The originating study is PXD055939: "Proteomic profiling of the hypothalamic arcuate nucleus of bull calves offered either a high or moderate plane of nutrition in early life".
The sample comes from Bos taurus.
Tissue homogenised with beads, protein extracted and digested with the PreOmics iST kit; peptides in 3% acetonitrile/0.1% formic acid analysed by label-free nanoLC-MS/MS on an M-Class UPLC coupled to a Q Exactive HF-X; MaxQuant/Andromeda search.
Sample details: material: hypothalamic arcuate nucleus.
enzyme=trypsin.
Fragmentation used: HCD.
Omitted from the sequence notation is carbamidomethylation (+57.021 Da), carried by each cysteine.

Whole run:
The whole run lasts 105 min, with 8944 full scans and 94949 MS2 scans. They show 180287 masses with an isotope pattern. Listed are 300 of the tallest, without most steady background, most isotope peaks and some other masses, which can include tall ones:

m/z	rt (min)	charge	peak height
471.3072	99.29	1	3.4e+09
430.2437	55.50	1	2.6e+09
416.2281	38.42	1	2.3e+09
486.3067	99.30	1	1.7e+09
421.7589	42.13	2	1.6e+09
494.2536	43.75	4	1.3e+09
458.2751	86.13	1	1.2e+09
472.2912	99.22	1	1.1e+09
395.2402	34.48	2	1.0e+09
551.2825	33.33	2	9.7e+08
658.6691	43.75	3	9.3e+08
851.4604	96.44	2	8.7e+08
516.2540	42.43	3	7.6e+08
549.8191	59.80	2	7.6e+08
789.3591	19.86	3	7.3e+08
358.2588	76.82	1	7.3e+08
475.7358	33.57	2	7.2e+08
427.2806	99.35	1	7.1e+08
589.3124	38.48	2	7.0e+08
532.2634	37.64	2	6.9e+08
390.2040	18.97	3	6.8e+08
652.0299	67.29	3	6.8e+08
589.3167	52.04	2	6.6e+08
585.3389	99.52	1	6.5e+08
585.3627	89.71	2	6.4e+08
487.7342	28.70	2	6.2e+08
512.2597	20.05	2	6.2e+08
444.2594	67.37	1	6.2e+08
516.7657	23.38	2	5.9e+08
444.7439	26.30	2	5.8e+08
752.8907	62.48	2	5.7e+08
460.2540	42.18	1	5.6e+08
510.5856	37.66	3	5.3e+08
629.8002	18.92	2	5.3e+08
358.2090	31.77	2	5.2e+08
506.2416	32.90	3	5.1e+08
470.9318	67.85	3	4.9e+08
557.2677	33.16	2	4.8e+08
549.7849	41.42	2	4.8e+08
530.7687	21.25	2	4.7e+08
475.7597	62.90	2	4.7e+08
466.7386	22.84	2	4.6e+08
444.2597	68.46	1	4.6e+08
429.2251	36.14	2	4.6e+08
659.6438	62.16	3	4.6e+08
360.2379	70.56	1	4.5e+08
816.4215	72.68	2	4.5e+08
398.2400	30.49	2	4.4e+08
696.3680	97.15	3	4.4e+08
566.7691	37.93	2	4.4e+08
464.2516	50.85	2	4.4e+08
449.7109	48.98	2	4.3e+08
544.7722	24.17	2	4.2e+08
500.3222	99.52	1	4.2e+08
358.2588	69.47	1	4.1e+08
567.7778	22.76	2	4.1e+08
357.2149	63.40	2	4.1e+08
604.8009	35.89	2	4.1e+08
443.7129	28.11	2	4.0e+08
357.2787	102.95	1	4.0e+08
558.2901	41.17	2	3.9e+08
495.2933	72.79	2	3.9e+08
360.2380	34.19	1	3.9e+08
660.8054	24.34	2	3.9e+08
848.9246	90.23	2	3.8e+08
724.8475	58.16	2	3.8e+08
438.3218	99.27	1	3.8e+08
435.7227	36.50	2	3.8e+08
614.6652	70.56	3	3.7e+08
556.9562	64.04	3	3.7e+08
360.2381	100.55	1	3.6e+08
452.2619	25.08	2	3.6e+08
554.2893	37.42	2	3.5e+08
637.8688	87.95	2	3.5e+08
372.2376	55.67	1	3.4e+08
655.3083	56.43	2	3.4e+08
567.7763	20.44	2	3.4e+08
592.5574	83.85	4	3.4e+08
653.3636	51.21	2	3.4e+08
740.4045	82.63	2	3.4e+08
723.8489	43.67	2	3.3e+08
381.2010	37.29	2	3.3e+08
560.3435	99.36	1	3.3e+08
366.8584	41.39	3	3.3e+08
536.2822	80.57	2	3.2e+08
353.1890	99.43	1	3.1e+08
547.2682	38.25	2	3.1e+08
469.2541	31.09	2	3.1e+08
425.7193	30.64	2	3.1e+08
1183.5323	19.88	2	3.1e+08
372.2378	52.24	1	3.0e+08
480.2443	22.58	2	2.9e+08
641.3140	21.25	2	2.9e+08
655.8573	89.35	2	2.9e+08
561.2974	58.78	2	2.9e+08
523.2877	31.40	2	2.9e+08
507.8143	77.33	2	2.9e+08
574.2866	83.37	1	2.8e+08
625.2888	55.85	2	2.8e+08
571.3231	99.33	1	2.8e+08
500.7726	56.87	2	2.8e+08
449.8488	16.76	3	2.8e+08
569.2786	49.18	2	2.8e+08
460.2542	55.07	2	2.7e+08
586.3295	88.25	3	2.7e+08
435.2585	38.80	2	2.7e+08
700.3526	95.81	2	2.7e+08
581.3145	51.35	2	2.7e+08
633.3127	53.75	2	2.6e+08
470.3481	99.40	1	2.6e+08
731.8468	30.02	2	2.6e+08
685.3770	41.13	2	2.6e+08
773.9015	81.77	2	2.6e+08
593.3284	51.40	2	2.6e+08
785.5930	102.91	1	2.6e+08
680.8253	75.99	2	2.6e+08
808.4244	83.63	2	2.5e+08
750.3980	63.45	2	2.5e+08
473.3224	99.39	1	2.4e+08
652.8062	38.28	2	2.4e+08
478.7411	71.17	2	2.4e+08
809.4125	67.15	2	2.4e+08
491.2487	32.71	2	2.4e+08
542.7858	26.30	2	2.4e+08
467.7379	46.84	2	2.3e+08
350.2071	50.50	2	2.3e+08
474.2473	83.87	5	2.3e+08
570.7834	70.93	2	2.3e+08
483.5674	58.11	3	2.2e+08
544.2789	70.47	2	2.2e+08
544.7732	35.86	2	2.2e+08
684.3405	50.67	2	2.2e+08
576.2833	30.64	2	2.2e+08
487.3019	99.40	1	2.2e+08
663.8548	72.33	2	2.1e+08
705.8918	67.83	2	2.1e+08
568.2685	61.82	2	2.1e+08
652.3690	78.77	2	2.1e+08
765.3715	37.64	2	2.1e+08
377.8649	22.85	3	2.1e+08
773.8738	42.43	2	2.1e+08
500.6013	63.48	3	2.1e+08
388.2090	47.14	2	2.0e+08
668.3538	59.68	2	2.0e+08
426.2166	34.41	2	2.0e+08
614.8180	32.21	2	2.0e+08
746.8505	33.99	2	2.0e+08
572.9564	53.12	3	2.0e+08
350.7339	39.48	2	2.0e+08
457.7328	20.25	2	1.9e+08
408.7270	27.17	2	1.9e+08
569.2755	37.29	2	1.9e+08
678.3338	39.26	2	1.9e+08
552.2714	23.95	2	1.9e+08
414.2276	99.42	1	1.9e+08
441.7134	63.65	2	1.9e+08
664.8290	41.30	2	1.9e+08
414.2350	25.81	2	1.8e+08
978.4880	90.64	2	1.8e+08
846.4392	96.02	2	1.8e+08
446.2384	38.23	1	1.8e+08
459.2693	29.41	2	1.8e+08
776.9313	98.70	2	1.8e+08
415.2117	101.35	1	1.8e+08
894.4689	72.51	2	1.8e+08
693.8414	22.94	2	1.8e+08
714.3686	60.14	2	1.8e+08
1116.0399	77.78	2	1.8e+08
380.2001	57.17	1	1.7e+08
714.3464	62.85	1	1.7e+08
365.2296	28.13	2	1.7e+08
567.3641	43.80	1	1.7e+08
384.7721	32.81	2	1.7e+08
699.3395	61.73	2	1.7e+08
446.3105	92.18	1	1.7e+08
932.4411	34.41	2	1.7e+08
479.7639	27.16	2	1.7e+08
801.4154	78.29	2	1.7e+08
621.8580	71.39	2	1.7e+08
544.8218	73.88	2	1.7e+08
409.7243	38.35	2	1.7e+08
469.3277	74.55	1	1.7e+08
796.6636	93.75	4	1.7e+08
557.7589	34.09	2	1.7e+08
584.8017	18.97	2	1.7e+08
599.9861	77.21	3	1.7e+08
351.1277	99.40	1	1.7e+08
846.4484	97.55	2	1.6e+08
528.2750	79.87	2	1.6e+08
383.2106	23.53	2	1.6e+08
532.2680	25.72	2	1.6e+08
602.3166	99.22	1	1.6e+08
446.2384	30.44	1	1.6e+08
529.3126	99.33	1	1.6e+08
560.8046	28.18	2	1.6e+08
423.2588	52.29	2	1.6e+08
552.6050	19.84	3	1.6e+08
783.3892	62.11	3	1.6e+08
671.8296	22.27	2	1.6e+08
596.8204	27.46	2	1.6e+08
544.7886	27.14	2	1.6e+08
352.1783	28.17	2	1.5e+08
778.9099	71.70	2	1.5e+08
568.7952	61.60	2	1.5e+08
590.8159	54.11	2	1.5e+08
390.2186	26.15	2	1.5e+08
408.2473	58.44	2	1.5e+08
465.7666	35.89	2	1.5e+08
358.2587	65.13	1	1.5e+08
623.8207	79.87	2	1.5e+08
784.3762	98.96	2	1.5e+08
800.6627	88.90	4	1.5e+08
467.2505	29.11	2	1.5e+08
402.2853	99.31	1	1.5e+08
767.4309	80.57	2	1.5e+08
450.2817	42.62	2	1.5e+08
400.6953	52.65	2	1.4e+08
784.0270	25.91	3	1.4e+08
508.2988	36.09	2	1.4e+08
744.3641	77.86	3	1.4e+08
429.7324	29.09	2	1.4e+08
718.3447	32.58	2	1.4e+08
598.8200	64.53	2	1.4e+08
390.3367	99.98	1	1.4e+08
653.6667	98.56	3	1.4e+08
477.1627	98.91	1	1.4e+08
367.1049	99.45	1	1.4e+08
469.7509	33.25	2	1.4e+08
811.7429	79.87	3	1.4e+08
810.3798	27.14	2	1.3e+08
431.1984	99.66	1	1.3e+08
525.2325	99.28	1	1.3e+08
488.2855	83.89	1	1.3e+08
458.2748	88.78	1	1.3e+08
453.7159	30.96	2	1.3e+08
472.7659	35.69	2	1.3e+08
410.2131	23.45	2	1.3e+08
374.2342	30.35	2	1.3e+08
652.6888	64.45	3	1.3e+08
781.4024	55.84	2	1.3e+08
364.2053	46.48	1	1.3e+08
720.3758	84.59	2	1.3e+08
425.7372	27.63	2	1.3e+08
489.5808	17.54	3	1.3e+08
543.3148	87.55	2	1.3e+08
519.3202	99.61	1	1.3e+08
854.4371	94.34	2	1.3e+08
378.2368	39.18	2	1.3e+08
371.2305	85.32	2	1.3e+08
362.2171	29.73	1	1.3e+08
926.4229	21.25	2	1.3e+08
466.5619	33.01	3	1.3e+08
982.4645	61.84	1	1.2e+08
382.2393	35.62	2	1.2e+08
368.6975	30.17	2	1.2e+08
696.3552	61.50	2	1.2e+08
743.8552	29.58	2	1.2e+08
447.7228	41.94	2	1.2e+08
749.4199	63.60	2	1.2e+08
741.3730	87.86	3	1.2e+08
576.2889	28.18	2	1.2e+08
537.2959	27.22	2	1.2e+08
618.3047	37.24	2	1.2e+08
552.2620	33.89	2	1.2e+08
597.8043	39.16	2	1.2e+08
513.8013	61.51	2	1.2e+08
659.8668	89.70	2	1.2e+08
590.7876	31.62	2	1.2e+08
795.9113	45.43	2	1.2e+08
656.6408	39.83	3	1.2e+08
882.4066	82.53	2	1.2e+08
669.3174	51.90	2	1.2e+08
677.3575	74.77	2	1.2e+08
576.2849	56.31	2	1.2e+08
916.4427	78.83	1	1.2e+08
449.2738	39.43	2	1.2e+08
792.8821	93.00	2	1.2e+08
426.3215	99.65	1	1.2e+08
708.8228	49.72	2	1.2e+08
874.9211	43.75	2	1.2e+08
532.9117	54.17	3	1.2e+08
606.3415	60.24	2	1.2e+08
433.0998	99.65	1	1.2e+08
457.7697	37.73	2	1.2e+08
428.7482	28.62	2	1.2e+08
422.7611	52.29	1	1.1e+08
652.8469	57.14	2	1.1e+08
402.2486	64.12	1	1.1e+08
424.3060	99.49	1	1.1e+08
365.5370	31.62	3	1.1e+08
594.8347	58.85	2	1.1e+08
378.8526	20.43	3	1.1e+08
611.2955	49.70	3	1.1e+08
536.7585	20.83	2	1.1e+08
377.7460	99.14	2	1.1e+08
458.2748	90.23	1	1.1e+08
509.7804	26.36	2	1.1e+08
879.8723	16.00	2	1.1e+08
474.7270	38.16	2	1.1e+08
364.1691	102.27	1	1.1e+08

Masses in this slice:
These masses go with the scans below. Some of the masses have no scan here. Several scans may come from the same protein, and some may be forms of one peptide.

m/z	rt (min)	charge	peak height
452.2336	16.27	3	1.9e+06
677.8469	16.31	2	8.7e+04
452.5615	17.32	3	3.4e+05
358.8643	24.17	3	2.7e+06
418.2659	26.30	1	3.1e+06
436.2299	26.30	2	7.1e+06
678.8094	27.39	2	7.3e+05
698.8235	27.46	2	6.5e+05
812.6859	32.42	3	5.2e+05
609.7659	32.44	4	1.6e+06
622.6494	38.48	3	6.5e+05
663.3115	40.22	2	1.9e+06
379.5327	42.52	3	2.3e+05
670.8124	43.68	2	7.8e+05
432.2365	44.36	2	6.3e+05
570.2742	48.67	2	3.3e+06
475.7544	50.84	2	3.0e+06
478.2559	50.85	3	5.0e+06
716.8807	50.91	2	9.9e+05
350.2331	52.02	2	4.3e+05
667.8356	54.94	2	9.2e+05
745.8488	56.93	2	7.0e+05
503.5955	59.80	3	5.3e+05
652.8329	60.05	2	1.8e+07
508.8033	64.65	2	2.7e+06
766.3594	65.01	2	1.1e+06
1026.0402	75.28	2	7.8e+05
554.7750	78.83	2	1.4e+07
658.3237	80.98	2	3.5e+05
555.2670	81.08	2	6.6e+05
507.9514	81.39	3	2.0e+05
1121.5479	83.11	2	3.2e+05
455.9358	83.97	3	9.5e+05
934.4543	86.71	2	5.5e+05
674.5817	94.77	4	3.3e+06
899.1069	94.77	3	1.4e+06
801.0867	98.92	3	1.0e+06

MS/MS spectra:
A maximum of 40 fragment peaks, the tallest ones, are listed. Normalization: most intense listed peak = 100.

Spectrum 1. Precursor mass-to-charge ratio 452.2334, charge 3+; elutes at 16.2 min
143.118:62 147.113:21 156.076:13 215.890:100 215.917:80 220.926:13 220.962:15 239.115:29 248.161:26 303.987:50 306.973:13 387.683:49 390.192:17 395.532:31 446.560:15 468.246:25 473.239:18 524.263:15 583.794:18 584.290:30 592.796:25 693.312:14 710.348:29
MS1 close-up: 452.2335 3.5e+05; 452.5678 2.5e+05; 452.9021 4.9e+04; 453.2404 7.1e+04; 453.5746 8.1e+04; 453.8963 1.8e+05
ID: AVHTHVNQGYTK - 99%
From: Nipsnap homolog 3A (NIPSNAP3A, G3X6L8)
Annotated peaks:
147.113: y(1) +K
248.161: y(2) +T
468.246: y(4) +GY
710.348: y(6) +NQ
524.263: y(9) 2+ +THV
592.796: y(10) 2+ +H
395.532: y(10) 3+
583.794: y(10)-H2O 2+
143.118: a(2)
446.560: p-NH3 3+

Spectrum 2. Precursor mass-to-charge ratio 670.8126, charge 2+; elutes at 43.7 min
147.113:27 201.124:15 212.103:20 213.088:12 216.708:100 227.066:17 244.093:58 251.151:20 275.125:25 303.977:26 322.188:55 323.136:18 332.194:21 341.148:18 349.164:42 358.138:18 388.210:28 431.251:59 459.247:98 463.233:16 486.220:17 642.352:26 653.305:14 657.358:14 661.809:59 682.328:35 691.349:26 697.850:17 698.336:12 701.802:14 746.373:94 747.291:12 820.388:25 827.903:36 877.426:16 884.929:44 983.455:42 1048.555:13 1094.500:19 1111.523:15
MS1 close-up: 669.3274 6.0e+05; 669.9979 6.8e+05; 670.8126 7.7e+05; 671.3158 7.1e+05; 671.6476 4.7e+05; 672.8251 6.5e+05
ID: QTQYEDLMGQK - 99%
From: GRIP1 associated protein 1 (GRIPAP1, E1BPP9)
Annotated peaks:
147.113: y(1) +K
332.194: y(3) +GQ
463.233: y(4) +M
691.349: y(6) +DL
820.388: y(7) +E
983.455: y(8) +Y
1111.523: y(9) +Q
1094.500: y(9)-NH3
212.103: b(2)-H2O
213.088: b(2)-NH3
341.148: b(3)-NH3
747.291: b(6)-H2O
661.809: p-H2O 2+

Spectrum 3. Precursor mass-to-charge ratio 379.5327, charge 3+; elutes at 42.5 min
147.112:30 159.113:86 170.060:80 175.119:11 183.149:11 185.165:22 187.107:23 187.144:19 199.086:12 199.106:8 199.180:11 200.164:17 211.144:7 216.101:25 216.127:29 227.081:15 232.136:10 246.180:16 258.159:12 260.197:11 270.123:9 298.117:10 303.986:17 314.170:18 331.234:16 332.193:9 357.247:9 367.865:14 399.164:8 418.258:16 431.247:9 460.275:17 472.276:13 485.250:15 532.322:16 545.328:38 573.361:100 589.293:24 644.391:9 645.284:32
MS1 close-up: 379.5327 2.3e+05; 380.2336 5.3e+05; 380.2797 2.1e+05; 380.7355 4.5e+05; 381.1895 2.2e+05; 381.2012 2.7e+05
ID: no peptide assigned

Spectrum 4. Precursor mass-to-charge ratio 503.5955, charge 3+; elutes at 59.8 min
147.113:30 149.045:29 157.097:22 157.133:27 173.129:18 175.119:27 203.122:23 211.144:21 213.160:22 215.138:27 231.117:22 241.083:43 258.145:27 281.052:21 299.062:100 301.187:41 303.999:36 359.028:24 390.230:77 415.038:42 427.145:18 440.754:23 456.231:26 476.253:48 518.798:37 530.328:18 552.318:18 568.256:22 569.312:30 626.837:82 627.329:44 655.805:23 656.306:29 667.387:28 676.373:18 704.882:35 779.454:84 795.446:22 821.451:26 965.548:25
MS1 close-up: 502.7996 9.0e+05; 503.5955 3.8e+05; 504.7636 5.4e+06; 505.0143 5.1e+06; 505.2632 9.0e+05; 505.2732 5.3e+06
ID: EEEGALTPLLSHGR - 90%
From: AP-1 complex subunit mu-2 (AP1M2, Q3SYW1)
Annotated peaks:
175.119: y(1) +R
456.231: y(4) +SHG
569.312: y(5) +L
779.454: y(7) +PL
390.230: y(7) 2+
440.754: y(8) 2+ +T
552.318: y(11)-H2O 2+
241.083: b(2)-H2O
427.145: b(4)-H2O
Probably mixed in: VGVSEAGLQHEILR (3+), giving b(2) 157.097, y(4) 530.328, y(5) 667.387, y(6) 795.446, y(8) 965.548

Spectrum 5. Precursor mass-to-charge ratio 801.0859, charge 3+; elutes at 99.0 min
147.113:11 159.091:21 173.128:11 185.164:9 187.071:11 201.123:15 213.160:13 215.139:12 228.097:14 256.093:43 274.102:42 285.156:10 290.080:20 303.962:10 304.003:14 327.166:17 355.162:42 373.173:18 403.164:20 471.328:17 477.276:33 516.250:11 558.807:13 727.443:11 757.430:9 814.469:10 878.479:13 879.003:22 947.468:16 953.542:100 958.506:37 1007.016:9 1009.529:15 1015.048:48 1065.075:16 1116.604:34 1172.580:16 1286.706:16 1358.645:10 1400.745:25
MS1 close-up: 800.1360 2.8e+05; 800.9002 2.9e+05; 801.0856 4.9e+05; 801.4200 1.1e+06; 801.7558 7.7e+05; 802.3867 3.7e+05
ID: DGTVLCELINGLYPEGQAPVKK - 99%
From: Transgelin-2 (TAGLN2, Q5E9F5)
Annotated peaks:
147.113: y(1) +K
471.328: y(4) +PVK
727.443: y(7) +GQA
953.542: y(9) +PE
477.276: y(9) 2+
1116.604: y(10) +Y
558.807: y(10) 2+
1286.706: y(12) +GL
1400.745: y(13) +N
757.430: y(14) 2+ +I
878.479: y(16) 2+ +EL
958.506: y(17) 2+ +C
1015.048: y(18) 2+ +L
274.102: b(3) +DGT
373.173: b(4) +V
1172.580: b(11)
256.093: b(3)-H2O
355.162: b(4)-H2O
173.128: internal TV-CO
185.164: internal VL-CO
187.071: internal EG
201.123: internal TV
213.160: internal VL
285.156: internal ING
290.080: internal CE
403.164: internal LCE
516.250: internal LCEL

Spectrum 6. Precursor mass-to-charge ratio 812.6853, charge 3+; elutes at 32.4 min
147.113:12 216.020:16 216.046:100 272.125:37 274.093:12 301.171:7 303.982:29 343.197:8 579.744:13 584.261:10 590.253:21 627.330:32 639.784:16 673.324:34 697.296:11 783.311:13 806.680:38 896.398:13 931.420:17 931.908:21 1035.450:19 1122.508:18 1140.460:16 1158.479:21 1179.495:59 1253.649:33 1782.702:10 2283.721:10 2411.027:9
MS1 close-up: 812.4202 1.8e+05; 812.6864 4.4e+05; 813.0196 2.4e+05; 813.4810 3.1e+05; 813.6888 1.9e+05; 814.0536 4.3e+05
ID: ESDDKPEIEDVGSDEEEEEKK - 90%
From: Heat shock protein HSP 90-alpha (HSP90AA1, Q76LV2)
Annotated peaks:
147.113: y(1) +K
1035.450: y(8)
1179.495: y(10) +GS
590.253: y(10) 2+
639.784: y(11) 2+ +V
697.296: y(12) 2+ +D
931.420: y(16) 2+
1158.479: b(10)
579.744: b(10) 2+
783.311: b(7)-H2O
896.398: b(8)-H2O
1140.460: b(10)-H2O
806.680: p-H2O 3+
272.125: internal DVG

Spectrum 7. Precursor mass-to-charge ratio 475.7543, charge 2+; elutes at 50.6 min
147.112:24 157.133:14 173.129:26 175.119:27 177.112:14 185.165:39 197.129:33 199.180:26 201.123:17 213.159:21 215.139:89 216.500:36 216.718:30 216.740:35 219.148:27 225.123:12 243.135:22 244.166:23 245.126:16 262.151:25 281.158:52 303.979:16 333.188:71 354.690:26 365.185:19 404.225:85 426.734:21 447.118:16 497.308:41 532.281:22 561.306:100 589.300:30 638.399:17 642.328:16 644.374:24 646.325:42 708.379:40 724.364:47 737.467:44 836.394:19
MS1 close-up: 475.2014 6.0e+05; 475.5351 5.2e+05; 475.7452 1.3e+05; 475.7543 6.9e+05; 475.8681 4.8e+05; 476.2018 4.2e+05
ID: EIFPVM(+15.99)AK - 95%
From: Mannose-1-phosphate guanylyltransferase catalytic subunit beta (GMPPB, Q2YDJ9)
Annotated peaks:
147.112: y(1) +K
365.185: y(3) +M(+15.99)A
561.306: y(5) +PV
281.158: y(5) 2+
708.379: y(6) +F
354.690: y(6) 2+
243.135: b(2) +EI
201.123: y(2)-NH3
497.308: y(5)-CH4SO
644.374: y(6)-CH4SO
225.123: b(2)-H2O
215.139: a(2)

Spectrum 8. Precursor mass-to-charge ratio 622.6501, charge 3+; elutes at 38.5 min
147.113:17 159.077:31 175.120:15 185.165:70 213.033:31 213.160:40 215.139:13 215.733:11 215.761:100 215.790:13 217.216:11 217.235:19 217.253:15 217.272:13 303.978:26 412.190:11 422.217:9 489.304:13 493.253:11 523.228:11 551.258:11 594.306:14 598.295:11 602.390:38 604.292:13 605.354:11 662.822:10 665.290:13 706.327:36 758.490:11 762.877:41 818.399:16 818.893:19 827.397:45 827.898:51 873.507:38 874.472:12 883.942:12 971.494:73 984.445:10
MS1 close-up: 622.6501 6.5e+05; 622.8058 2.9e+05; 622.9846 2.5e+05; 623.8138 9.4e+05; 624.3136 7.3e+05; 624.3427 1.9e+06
ID: VLELSESHPANGEQTVR - 99%
From: Platelet-derived growth factor receptor beta (PDGFRB, F1N759)
Annotated peaks:
175.120: y(1) +R
971.494: y(9)
598.295: y(11) 2+ +SH
662.822: y(12) 2+ +E
706.327: y(13) 2+ +S
762.877: y(14) 2+ +L
827.397: y(15) 2+ +E
883.942: y(16) 2+ +L
213.160: b(2) +VL
818.399: y(15)-H2O 2+
818.893: y(15)-NH3 2+
185.165: a(2)
827.898: y(15) 2+ isotope

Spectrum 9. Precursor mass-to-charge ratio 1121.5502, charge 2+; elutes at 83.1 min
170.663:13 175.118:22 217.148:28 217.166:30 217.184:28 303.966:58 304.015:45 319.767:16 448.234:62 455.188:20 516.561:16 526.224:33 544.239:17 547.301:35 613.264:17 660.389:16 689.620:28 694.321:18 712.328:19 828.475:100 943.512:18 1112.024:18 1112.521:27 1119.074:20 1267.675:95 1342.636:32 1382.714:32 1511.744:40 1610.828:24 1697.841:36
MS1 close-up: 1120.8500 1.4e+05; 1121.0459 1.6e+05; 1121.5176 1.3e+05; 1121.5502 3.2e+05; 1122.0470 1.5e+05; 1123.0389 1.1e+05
ID: ENTQASVEDPLNDPALVCIR picked at isotope +1 - 99%
From: TMEM117 protein (TMEM117, A6QQU3)
Annotated peaks:
175.118: y(1) +R
448.234: y(3) +CI
547.301: y(4) +V
660.389: y(5) +L
828.475: y(7) +PA
943.512: y(8) +D
1267.675: y(11) +PLN
1382.714: y(12) +D
1511.744: y(13) +E
1610.828: y(14) +V
1697.841: y(15) +S
544.239: b(5)
455.188: b(4)-H2O
526.224: b(5)-H2O
613.264: b(6)-H2O
712.328: b(7)-H2O
1112.024: p-H2O 2+
1112.521: p-NH3 2+

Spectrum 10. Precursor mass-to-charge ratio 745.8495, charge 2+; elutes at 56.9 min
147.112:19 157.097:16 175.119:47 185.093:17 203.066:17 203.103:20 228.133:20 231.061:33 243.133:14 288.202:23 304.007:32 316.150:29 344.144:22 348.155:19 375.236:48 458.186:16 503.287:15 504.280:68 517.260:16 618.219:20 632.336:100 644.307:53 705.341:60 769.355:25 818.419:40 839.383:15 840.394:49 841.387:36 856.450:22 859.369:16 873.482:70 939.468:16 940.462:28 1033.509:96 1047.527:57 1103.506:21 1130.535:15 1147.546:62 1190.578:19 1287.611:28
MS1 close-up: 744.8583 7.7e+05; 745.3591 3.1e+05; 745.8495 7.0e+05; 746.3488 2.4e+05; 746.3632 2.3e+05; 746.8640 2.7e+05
ID: DDLNCQLQESLR - 99%
From: GRIP1 associated protein 1 (GRIPAP1, E1BPP9)
Annotated peaks:
175.119: y(1) +R
288.202: y(2) +L
375.236: y(3) +S
504.280: y(4) +E
632.336: y(5) +Q
873.482: y(7) +QL
1033.509: y(8) +C
517.260: y(8) 2+
1147.546: y(9) +N
231.061: b(2) +DD
344.144: b(3) +L
458.186: b(4) +N
618.219: b(5) +C
859.369: b(7) +QL
856.450: y(7)-NH3
1130.535: y(9)-NH3
203.066: a(2)
316.150: a(3)
228.133: internal LN

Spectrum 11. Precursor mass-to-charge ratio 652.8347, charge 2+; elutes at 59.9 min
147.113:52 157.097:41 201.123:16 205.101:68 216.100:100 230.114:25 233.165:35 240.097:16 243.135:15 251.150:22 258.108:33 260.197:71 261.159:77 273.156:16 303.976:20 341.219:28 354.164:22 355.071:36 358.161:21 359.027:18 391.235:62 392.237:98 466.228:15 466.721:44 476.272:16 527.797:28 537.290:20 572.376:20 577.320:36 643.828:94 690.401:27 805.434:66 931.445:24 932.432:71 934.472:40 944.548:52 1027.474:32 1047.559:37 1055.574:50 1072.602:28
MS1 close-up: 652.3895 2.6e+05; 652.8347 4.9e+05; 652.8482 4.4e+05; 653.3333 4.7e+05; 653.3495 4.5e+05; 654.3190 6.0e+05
ID: QELEDLTTDIK - 99%
From: Syntaxin-1B (STX1B, P61267)
Annotated peaks:
147.113: y(1) +K
260.197: y(2) +I
476.272: y(4) +TD
577.320: y(5) +T
690.401: y(6) +L
805.434: y(7) +D
934.472: y(8) +E
1047.559: y(9) +L
258.108: b(2) +QE
240.097: b(2)-H2O
354.164: b(3)-NH3
230.114: a(2)
643.828: p-H2O 2+
358.161: internal LED

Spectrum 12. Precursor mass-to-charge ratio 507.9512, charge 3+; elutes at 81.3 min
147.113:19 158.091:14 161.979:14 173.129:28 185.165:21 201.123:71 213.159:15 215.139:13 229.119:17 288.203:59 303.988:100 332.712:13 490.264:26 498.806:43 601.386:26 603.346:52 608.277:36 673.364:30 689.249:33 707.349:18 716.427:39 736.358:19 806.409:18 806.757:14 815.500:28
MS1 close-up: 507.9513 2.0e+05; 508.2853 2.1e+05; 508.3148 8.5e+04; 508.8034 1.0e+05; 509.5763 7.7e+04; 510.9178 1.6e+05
ID: AGHDQVVVLLSDIR - 90%
From: Cytochrome b-245 chaperone 1 (CYBC1, Q3SZM3)
Annotated peaks:
288.203: y(2) +IR
490.264: y(4) +SD
603.346: y(5) +L
716.427: y(6) +L
815.500: y(7) +V
608.277: b(6)
707.349: b(7) +V
806.409: b(8) +V
158.091: y(1)-NH3
498.806: y(9)-NH3 2+
173.129: internal LS-CO
185.165: internal VL-CO
201.123: internal LS
213.159: internal VL
229.119: internal DI

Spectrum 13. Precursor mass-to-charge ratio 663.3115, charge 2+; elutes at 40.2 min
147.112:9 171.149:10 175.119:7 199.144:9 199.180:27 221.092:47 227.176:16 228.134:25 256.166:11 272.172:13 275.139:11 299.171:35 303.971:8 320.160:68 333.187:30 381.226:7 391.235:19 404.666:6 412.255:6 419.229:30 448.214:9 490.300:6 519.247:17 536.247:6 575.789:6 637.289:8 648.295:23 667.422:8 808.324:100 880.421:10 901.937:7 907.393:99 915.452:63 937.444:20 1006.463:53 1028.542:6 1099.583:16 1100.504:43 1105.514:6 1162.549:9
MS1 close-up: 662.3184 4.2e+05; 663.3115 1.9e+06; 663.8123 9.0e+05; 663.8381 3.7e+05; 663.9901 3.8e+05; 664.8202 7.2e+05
ID: YGVVVCEADTGR - 99%
From: Mannose-1-phosphate guanylyltransferase catalytic subunit beta (GMPPB, Q2YDJ9)
Annotated peaks:
175.119: y(1) +R
333.187: y(3) +TG
448.214: y(4) +D
519.247: y(5) +A
648.295: y(6) +E
808.324: y(7) +C
404.666: y(7) 2+
907.393: y(8) +V
1006.463: y(9) +V
1162.549: y(11) +GV
221.092: b(2) +YG
320.160: b(3) +V
419.229: b(4) +V
391.235: a(4)
171.149: internal VV-CO
199.144: internal VV
256.166: internal GVV
Probably mixed in: IIYGGSVTGATCK (2+), giving y(1) 147.112, b(2) 227.176, y(5) 536.247, y(9) 880.421, y(10) 937.444, y(11) 1100.504

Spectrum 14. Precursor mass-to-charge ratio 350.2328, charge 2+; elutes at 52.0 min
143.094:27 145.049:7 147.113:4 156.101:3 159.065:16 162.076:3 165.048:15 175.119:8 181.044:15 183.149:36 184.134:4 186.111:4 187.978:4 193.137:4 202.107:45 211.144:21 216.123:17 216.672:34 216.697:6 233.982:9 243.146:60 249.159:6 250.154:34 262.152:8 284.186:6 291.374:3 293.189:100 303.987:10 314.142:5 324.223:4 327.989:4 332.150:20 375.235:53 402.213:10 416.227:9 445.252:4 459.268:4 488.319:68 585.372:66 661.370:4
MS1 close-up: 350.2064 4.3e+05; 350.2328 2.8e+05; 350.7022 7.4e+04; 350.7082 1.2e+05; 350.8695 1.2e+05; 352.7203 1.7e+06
ID: no confident match

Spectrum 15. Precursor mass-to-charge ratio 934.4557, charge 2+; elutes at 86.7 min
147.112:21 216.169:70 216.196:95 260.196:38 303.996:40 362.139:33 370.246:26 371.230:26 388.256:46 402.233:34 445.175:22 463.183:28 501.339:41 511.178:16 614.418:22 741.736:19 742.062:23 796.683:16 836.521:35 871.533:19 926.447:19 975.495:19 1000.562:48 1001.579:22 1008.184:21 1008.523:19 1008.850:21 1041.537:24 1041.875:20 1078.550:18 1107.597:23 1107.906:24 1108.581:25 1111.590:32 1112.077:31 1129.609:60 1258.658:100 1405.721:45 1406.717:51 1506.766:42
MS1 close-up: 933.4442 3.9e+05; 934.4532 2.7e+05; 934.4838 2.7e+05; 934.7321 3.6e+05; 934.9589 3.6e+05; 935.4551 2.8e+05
ID: VDM(+15.99)TFEEEEQLLQLK - 99%
From: peptidylprolyl isomerase (FKBP8, A0A3Q1LK42)
Annotated peaks:
147.112: y(1) +K
260.196: y(2) +L
388.256: y(3) +Q
501.339: y(4) +L
614.418: y(5) +L
871.533: y(7) +EQ
1000.562: y(8) +E
1129.609: y(9) +E
1258.658: y(10) +E
1405.721: y(11) +F
1506.766: y(12) +T
362.139: b(3) +VDM(+15.99)
463.183: b(4) +T
370.246: y(3)-H2O
371.230: y(3)-NH3
1111.590: y(9)-H2O
445.175: b(4)-H2O
1406.717: y(11) isotope

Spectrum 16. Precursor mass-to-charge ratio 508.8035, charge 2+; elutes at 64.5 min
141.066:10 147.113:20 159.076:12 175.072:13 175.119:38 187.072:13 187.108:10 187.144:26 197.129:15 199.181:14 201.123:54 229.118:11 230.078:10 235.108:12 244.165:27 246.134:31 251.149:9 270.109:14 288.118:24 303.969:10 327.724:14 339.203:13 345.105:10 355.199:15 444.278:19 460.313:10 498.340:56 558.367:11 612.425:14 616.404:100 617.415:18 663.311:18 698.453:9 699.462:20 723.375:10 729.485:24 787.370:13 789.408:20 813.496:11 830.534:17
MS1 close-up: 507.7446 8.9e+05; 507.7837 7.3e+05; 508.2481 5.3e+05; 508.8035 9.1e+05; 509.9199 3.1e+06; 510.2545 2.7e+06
ID: ADTIGVSLIK - 99%
From: Glycerol-3-phosphate dehydrogenase [NAD(+)], cytoplasmic (GPD1, Q5EA88)
Annotated peaks:
147.113: y(1) +K
460.313: y(4) +SLI
616.404: y(6) +GV
729.485: y(7) +I
830.534: y(8) +T
187.072: b(2) +AD
288.118: b(3) +T
813.496: y(8)-NH3
270.109: b(3)-H2O
159.076: a(2)

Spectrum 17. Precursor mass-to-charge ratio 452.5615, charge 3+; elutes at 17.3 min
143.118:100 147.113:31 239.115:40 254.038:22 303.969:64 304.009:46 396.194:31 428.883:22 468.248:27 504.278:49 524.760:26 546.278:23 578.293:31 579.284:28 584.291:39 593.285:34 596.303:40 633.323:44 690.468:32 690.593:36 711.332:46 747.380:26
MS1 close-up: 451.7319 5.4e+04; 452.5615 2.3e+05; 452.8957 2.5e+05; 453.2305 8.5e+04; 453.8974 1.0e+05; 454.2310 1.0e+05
Against scan 1, the neutral mass is about 0.98 Da heavier. Shared peaks include that scan's y(1) and y(4). Shifted by that mass, divided by the ion's charge: that scan's y(6) to 711.332, y(9) 2+ to 524.760, y(10) 2+ to 593.285.
ID: AVHTHVN(+0.98)QGYTK - 99%
From: Nipsnap homolog 3A (NIPSNAP3A, G3X6L8)
Annotated peaks:
147.113: y(1) +K
468.248: y(4) +GYT
596.303: y(5) +Q
711.332: y(6) +N(+0.98)
524.760: y(9) 2+ +THV
593.285: y(10) 2+ +H
428.883: y(11) 3+ +V
546.278: b(5)
578.293: y(5)-H2O
143.118: a(2)
239.115: internal HT

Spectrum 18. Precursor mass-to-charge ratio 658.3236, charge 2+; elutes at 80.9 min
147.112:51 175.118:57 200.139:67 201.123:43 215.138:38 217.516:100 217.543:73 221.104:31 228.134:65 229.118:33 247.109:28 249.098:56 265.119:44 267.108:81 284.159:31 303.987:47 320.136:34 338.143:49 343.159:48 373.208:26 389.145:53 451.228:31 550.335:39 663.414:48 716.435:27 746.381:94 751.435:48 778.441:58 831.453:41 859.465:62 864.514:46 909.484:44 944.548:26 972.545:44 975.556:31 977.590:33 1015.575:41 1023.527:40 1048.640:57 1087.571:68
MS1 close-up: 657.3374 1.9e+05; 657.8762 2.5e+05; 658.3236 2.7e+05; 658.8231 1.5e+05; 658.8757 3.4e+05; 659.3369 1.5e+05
ID: EYNMDLYVLR - 99%
From: Membrane-associated guanylate kinase, WW and PDZ domain-containing protein 1 (MAGI1, A0A3Q1LY14)
Annotated peaks:
175.118: y(1) +R
550.335: y(4) +YVL
663.414: y(5) +L
778.441: y(6) +D
909.484: y(7) +M
1023.527: y(8) +N
389.145: b(3)-H2O
265.119: a(2)

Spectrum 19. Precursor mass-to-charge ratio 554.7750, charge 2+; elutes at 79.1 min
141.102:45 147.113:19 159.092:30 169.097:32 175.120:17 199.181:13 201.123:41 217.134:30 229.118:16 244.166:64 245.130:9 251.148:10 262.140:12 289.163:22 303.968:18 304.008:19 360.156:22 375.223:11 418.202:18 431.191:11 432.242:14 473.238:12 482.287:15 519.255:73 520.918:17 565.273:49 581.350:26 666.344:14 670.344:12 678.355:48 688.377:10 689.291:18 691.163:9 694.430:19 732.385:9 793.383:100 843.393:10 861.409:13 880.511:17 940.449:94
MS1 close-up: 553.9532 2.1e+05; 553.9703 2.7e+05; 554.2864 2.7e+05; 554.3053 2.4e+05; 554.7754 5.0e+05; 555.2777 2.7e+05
ID: APFDLFENR - 99%
From: Heat shock protein HSP 90-alpha (HSP90AA1, Q76LV2)
Annotated peaks:
175.120: y(1) +R
289.163: y(2) +N
418.202: y(3) +E
565.273: y(4) +F
678.355: y(5) +L
793.383: y(6) +D
940.449: y(7) +F
519.255: y(8) 2+ +P
169.097: b(2) +AP
431.191: b(4) +FD
141.102: a(2)
201.123: internal DL-CO
217.134: internal PF-CO
229.118: internal DL
245.130: internal PF
360.156: internal PFD
473.238: internal PFDL

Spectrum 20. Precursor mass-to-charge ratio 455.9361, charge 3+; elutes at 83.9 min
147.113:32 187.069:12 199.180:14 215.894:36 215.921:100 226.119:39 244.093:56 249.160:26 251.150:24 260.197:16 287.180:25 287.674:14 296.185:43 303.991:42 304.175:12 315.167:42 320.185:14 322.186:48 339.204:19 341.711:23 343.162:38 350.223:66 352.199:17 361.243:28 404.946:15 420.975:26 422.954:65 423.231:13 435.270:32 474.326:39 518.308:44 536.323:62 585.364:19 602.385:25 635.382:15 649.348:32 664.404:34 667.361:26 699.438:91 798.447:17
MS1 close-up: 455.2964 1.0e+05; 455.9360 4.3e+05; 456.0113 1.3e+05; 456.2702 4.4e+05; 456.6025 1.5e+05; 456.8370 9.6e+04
ID: AIHLTMPQLTLK - 99%
From: Angiotensinogen (AGT, P01017)
Annotated peaks:
147.113: y(1) +K
260.197: y(2) +L
361.243: y(3) +T
474.326: y(4) +L
602.385: y(5) +Q
699.438: y(6) +P
350.223: y(6) 2+
322.186: b(3) +AIH
435.270: b(4) +L
536.323: b(5) +T
667.361: b(6) +M
585.364: y(5)-NH3
341.711: y(6)-NH3 2+
304.175: b(3)-H2O
518.308: b(5)-H2O
649.348: b(6)-H2O
226.119: internal PQ
251.150: internal IH
339.204: internal PQL
352.199: internal HLT

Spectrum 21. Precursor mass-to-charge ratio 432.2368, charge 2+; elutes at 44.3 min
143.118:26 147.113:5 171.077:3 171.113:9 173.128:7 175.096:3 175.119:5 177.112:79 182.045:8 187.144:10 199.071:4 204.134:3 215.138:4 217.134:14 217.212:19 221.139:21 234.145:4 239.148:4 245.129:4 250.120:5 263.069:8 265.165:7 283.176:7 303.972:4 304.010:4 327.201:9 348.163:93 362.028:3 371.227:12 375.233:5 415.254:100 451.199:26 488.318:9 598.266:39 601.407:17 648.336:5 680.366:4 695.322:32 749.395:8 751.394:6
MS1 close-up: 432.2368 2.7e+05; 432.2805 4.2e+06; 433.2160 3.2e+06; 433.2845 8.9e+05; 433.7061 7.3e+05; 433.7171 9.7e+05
ID: DM(+15.99)LLTVR - 98%
From: Fibulin-1 (FBLN1, A0AAA9TLZ1)
Annotated peaks:
175.119: y(1) +R
375.233: y(3) +TV
488.318: y(4) +L
601.407: y(5) +L
263.069: b(2) +DM(+15.99)
199.071: b(2)-CH4SO
348.163: a(3)

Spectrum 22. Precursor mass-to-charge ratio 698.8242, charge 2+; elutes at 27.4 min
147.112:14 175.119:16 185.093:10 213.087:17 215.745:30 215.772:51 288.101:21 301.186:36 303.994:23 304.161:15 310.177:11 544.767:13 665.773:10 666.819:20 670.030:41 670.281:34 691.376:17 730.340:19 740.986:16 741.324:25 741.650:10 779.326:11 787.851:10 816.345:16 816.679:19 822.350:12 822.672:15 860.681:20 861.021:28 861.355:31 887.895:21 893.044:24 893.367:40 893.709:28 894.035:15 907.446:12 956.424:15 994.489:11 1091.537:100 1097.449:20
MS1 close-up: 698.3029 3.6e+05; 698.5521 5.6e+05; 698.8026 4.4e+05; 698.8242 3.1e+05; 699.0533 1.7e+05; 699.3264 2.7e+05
ID: GTM(+15.99)PSSEGPQVYK - 99%
From: Sarcoglycan delta (SGCD, E1BPR7)
Annotated peaks:
147.112: y(1) +K
310.177: y(2) +Y
691.376: y(6)
907.446: y(8) +SE
994.489: y(9) +S
1091.537: y(10) +P
288.101: b(3)-H2O

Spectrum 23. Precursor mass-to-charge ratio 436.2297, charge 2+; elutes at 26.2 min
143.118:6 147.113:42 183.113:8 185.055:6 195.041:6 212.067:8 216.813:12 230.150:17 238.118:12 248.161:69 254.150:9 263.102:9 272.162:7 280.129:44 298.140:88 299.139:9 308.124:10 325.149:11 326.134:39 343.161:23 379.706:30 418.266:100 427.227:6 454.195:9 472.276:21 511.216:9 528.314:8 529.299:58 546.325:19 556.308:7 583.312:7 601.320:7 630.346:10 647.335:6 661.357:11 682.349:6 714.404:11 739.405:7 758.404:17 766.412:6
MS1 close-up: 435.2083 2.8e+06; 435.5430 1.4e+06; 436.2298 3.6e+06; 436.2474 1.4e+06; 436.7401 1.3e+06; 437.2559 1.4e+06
ID: (-17.03)-QVDAAKEK - 30%
From: Coiled-coil domain containing 57 (CCDC57, A0AAA9RUR1), if the peptide is right
Annotated peaks:
147.113: y(1) +K
546.325: y(5)
661.357: y(6) +D
326.134: b(3) +(-17.03)-QVD
528.314: y(5)-H2O
529.299: y(5)-NH3
308.124: b(3)-H2O
183.113: a(2)
298.140: a(3)
427.227: p-H2O 2+

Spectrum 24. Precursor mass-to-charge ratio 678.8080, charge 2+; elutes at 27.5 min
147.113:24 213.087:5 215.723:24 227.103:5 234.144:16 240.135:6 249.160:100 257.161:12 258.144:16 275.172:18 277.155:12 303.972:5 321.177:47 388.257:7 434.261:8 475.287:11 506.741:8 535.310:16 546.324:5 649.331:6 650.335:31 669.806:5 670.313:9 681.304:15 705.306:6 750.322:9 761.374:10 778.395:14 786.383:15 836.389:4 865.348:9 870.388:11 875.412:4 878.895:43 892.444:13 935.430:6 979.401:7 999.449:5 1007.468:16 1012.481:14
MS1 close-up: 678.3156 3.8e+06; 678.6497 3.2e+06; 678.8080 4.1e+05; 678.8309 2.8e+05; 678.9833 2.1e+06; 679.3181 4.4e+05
Compared with scan 2, this peptide measures about 15.99 Da heavier. Recurring here: that scan's y(1). Shifted by that mass: that scan's y(7) to 836.389, y(8) to 999.449.
ID: QTQYEDLM(+15.99)GQK - 90%
From: GRIP1 associated protein 1 (GRIPAP1, E1BPP9)
Annotated peaks:
147.113: y(1) +K
275.172: y(2) +Q
836.389: y(7)
999.449: y(8) +Y
257.161: y(2)-H2O
258.144: y(2)-NH3
213.087: b(2)-NH3
669.806: p-H2O 2+

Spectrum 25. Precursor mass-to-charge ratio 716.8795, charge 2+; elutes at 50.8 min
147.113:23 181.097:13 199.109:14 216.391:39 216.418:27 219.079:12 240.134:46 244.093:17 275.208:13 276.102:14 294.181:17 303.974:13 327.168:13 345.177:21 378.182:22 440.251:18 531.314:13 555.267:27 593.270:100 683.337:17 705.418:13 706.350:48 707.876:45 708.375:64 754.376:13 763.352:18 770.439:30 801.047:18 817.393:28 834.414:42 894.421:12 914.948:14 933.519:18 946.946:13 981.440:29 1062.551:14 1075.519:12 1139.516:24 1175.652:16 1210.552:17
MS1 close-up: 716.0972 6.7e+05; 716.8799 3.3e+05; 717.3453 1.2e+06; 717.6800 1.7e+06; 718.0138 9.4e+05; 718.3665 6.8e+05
Relative to scan 11, the neutral mass is about 128.09 Da heavier. Shared peaks include that scan's y(1). Shifted by that mass: that scan's y(5) to 705.418 (y(6) here), y(7) to 933.519 (y(8) here), y(8) to 1062.551 (y(9) here), y(9) to 1175.652 (y(10) here).
ID: QELEDLTTDIKK - 99%
From: Syntaxin-1B (STX1B, P61267)
Annotated peaks:
147.113: y(1) +K
275.208: y(2) +K
705.418: y(6)
933.519: y(8) +DL
1062.551: y(9) +E
1175.652: y(10) +L
707.876: p-H2O 2+
708.375: p-NH3 2+
Probably mixed in: ASVPTIQDQASAM(+15.99)QLSQCAK (3+), giving y(3) 378.182, y(5) 593.270, y(6) 706.350, y(7) 834.414, y(10) 1139.516, y(11) 1210.552

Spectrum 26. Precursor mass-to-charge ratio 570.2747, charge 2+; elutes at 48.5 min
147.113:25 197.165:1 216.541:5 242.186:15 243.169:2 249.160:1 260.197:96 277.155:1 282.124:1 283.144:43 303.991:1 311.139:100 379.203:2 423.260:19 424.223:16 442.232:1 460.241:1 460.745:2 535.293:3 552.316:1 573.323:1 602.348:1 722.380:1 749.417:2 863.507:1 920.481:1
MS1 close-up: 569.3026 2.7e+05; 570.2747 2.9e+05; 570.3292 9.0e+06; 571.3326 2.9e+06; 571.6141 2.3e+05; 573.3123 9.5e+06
ID: M(+15.99)NEFLENVK - 90%
From: Nipsnap homolog 3A (NIPSNAP3A, G3X6L8)
Annotated peaks:
147.113: y(1) +K
602.348: y(5)
749.417: y(6) +F

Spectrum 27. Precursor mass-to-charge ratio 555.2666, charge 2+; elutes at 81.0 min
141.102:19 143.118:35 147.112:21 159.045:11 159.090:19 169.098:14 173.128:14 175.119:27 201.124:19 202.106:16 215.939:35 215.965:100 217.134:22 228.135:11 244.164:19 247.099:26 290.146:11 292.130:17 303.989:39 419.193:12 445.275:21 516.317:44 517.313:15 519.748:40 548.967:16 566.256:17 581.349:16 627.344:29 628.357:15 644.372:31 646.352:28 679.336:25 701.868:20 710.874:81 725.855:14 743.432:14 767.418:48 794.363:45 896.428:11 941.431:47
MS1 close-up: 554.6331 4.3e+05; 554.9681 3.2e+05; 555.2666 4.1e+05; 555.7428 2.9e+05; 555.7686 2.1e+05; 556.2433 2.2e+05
Compared with scan 19, the neutral mass is about 0.98 Da heavier. Recurring here: that scan's b(2) and y(1). Shifted by that mass: that scan's y(2) to 290.146, y(3) to 419.193, y(4) to 566.256, y(5) to 679.336, y(6) to 794.363.
ID: APFDLFEN(+0.98)R - 99%
From: Heat shock protein HSP 90-alpha (HSP90AA1, Q76LV2)
Annotated peaks:
175.119: y(1) +R
290.146: y(2) +N(+0.98)
419.193: y(3) +E
566.256: y(4) +F
679.336: y(5) +L
794.363: y(6) +D
941.431: y(7) +F
519.748: y(8) 2+ +P
169.098: b(2) +AP
141.102: a(2)

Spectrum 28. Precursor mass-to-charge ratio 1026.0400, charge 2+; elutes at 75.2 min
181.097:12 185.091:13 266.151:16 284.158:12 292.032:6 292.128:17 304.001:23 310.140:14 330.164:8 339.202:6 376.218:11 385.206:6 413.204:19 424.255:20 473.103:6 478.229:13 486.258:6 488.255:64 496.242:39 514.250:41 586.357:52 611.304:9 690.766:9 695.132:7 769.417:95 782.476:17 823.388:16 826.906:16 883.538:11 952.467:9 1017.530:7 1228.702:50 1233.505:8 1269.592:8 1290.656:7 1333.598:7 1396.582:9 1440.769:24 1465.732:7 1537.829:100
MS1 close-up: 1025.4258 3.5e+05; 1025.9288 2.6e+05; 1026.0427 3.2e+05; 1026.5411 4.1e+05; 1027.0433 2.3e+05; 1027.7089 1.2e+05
ID: PSVETPPDPTFTPVPIQTK - 99%
From: Angiotensinogen (AGT, P01017)
Annotated peaks:
376.218: y(3) +QTK
586.357: y(5) +PI
782.476: y(7) +PV
883.538: y(8) +T
1228.702: y(11) +PTF
1440.769: y(13) +PD
1537.829: y(14) +P
769.417: y(14) 2+
185.091: b(2) +PS
284.158: b(3) +V
413.204: b(4) +E
514.250: b(5) +T
611.304: b(6) +P
823.388: b(8) +PD
1269.592: b(12)
1465.732: b(14) +PV
266.151: b(3)-H2O
496.242: b(5)-H2O
385.206: a(4)
486.258: a(5)
1017.530: p-NH3 2+
310.140: internal PPD
330.164: internal VET
339.202: internal PIQ

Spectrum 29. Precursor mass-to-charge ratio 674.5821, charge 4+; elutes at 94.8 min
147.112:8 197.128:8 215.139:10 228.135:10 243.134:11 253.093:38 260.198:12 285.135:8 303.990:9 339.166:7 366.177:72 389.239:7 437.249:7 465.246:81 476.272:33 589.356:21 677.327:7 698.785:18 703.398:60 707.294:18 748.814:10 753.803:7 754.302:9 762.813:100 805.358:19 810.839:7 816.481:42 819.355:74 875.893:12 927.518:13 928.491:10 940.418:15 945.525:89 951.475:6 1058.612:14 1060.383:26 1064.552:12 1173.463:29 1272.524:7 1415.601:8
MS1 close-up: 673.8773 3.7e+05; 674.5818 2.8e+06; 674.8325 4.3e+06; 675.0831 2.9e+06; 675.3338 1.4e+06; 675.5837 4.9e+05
ID: DHLVPDSGCHYDQLIEINLSELK - 90%
Annotated peaks:
147.112: y(1) +K
260.198: y(2) +L
389.239: y(3) +E
476.272: y(4) +S
589.356: y(5) +L
703.398: y(6) +N
816.481: y(7) +I
945.525: y(8) +E
1058.612: y(9) +I
253.093: b(2) +DH
366.177: b(3) +L
465.246: b(4) +V
677.327: b(6) +PD
339.166: b(6) 2+
698.785: b(12) 2+
762.813: b(13) 2+ +Q
819.355: b(14) 2+ +L
875.893: b(15) 2+ +I
940.418: b(16) 2+ +E
927.518: y(8)-H2O
928.491: y(8)-NH3
753.803: b(13)-H2O 2+
754.302: b(13)-NH3 2+
810.839: b(14)-NH3 2+
437.249: a(4)
197.128: internal VP
215.139: internal IE-CO
228.135: internal IN
243.134: internal IE

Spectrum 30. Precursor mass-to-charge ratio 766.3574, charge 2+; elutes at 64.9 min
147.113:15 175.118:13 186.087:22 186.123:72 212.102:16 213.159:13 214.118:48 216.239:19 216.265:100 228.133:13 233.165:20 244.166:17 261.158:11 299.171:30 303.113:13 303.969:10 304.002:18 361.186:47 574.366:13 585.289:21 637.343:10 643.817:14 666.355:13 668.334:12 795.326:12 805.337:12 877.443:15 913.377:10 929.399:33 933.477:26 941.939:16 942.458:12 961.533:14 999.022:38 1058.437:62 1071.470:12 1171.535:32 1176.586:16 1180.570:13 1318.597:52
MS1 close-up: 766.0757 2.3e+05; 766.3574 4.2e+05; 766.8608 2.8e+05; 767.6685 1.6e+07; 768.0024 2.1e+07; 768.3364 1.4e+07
ID: NVFIECTGTDFTK - 99%
From: Phenylalanine--tRNA ligase beta subunit (FARSB, A0AAF6DLW2)
Annotated peaks:
147.113: y(1) +K
668.334: y(6)
929.399: y(8) +CT
1058.437: y(9) +E
1171.535: y(10) +I
1318.597: y(11) +F
214.118: b(2) +NV
361.186: b(3) +F
186.123: a(2)

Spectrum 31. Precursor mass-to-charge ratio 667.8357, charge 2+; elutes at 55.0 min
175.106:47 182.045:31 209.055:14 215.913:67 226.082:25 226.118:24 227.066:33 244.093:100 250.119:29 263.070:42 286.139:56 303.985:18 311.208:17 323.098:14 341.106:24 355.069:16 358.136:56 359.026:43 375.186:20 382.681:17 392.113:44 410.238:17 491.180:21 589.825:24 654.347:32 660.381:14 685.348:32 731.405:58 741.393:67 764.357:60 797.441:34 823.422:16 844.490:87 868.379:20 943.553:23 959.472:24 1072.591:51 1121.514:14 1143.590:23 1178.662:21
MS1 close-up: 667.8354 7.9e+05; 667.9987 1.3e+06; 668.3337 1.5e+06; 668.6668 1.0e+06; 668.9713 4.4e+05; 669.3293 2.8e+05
ID: DM(+15.99)EVLSQEIVR - 90%
From: GRIP1 associated protein 1 (GRIPAP1, E1BPP9)
Annotated peaks:
731.405: y(6)
844.490: y(7) +L
943.553: y(8) +V
1072.591: y(9) +E
263.070: b(2) +DM(+15.99)
392.113: b(3) +E
491.180: b(4) +V

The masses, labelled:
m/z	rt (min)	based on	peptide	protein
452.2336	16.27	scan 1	AVHTHVNQGYTK	NIPSNAP3A
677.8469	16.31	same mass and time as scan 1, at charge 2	AVHTHVNQGYTK	NIPSNAP3A
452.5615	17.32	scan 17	AVHTHVN(+0.98)QGYTK	NIPSNAP3A
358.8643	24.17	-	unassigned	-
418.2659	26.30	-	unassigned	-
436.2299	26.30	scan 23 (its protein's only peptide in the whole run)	(-17.03)-QVDAAKEK (only a guess)	CCDC57, if the peptide is right (rests on one peptide)
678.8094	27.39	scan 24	QTQYEDLM(+15.99)GQK	GRIPAP1
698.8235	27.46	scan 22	GTM(+15.99)PSSEGPQVYK	SGCD
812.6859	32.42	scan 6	ESDDKPEIEDVGSDEEEEEKK	HSP90AA1
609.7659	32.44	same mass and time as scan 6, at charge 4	ESDDKPEIEDVGSDEEEEEKK	HSP90AA1
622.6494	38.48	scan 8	VLELSESHPANGEQTVR	PDGFRB
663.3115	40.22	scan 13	YGVVVCEADTGR	GMPPB
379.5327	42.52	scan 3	unassigned	-
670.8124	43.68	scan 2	QTQYEDLMGQK	GRIPAP1
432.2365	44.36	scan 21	DM(+15.99)LLTVR	FBLN1
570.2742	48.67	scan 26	M(+15.99)NEFLENVK	NIPSNAP3A
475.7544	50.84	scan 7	EIFPVM(+15.99)AK	GMPPB
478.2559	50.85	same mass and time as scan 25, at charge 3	QELEDLTTDIKK	STX1B
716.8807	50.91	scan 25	QELEDLTTDIKK	STX1B
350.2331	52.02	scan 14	unassigned	-
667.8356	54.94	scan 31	DM(+15.99)EVLSQEIVR	GRIPAP1
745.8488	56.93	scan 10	DDLNCQLQESLR	GRIPAP1
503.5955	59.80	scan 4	EEEGALTPLLSHGR	AP1M2
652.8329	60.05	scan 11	QELEDLTTDIK	STX1B
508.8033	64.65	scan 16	ADTIGVSLIK	GPD1
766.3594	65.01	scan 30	NVFIECTGTDFTK	FARSB
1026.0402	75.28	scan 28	PSVETPPDPTFTPVPIQTK	AGT
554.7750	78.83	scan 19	APFDLFENR	HSP90AA1
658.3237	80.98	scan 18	EYNMDLYVLR	MAGI1
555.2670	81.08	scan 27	APFDLFEN(+0.98)R	HSP90AA1
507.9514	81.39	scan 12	AGHDQVVVLLSDIR	CYBC1
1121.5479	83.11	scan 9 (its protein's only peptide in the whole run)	ENTQASVEDPLNDPALVCIR picked at isotope +1	TMEM117 (rests on one peptide)
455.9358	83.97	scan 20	AIHLTMPQLTLK	AGT
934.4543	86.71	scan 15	VDM(+15.99)TFEEEEQLLQLK	FKBP8
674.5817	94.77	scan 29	DHLVPDSGCHYDQLIEINLSELK	-
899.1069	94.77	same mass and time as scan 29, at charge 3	DHLVPDSGCHYDQLIEINLSELK	-
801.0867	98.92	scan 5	DGTVLCELINGLYPEGQAPVKK	TAGLN2

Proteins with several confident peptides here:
- Scans 1, 17 and 26: 2 peptides of Nipsnap homolog 3A (NIPSNAP3A, G3X6L8). These scans cover residues 49-57 and 168-179 of its 247 residues.
- Scans 2, 10, 24 and 31: 3 peptides of GRIP1 associated protein 1 (GRIPAP1, E1BPP9). These scans cover residues 365-387 and 803-813 of its 832 residues.
- Scans 6, 19 and 27: 2 peptides of Heat shock protein HSP 90-alpha (HSP90AA1, Q76LV2). These scans cover residues 251-271 and 348-356 of its 733 residues.
- Scans 7 and 13: 2 peptides of Mannose-1-phosphate guanylyltransferase catalytic subunit beta (GMPPB, Q2YDJ9). These scans cover residues 144-155 and 196-203 of its 360 residues.
- Scans 11 and 25: 2 peptides of Syntaxin-1B (STX1B, P61267). These scans cover residues 72-83 of its 288 residues.
- Scans 20 and 28: 2 peptides of Angiotensinogen (AGT, P01017). These scans cover residues 48-66 and 367-378 of its 476 residues.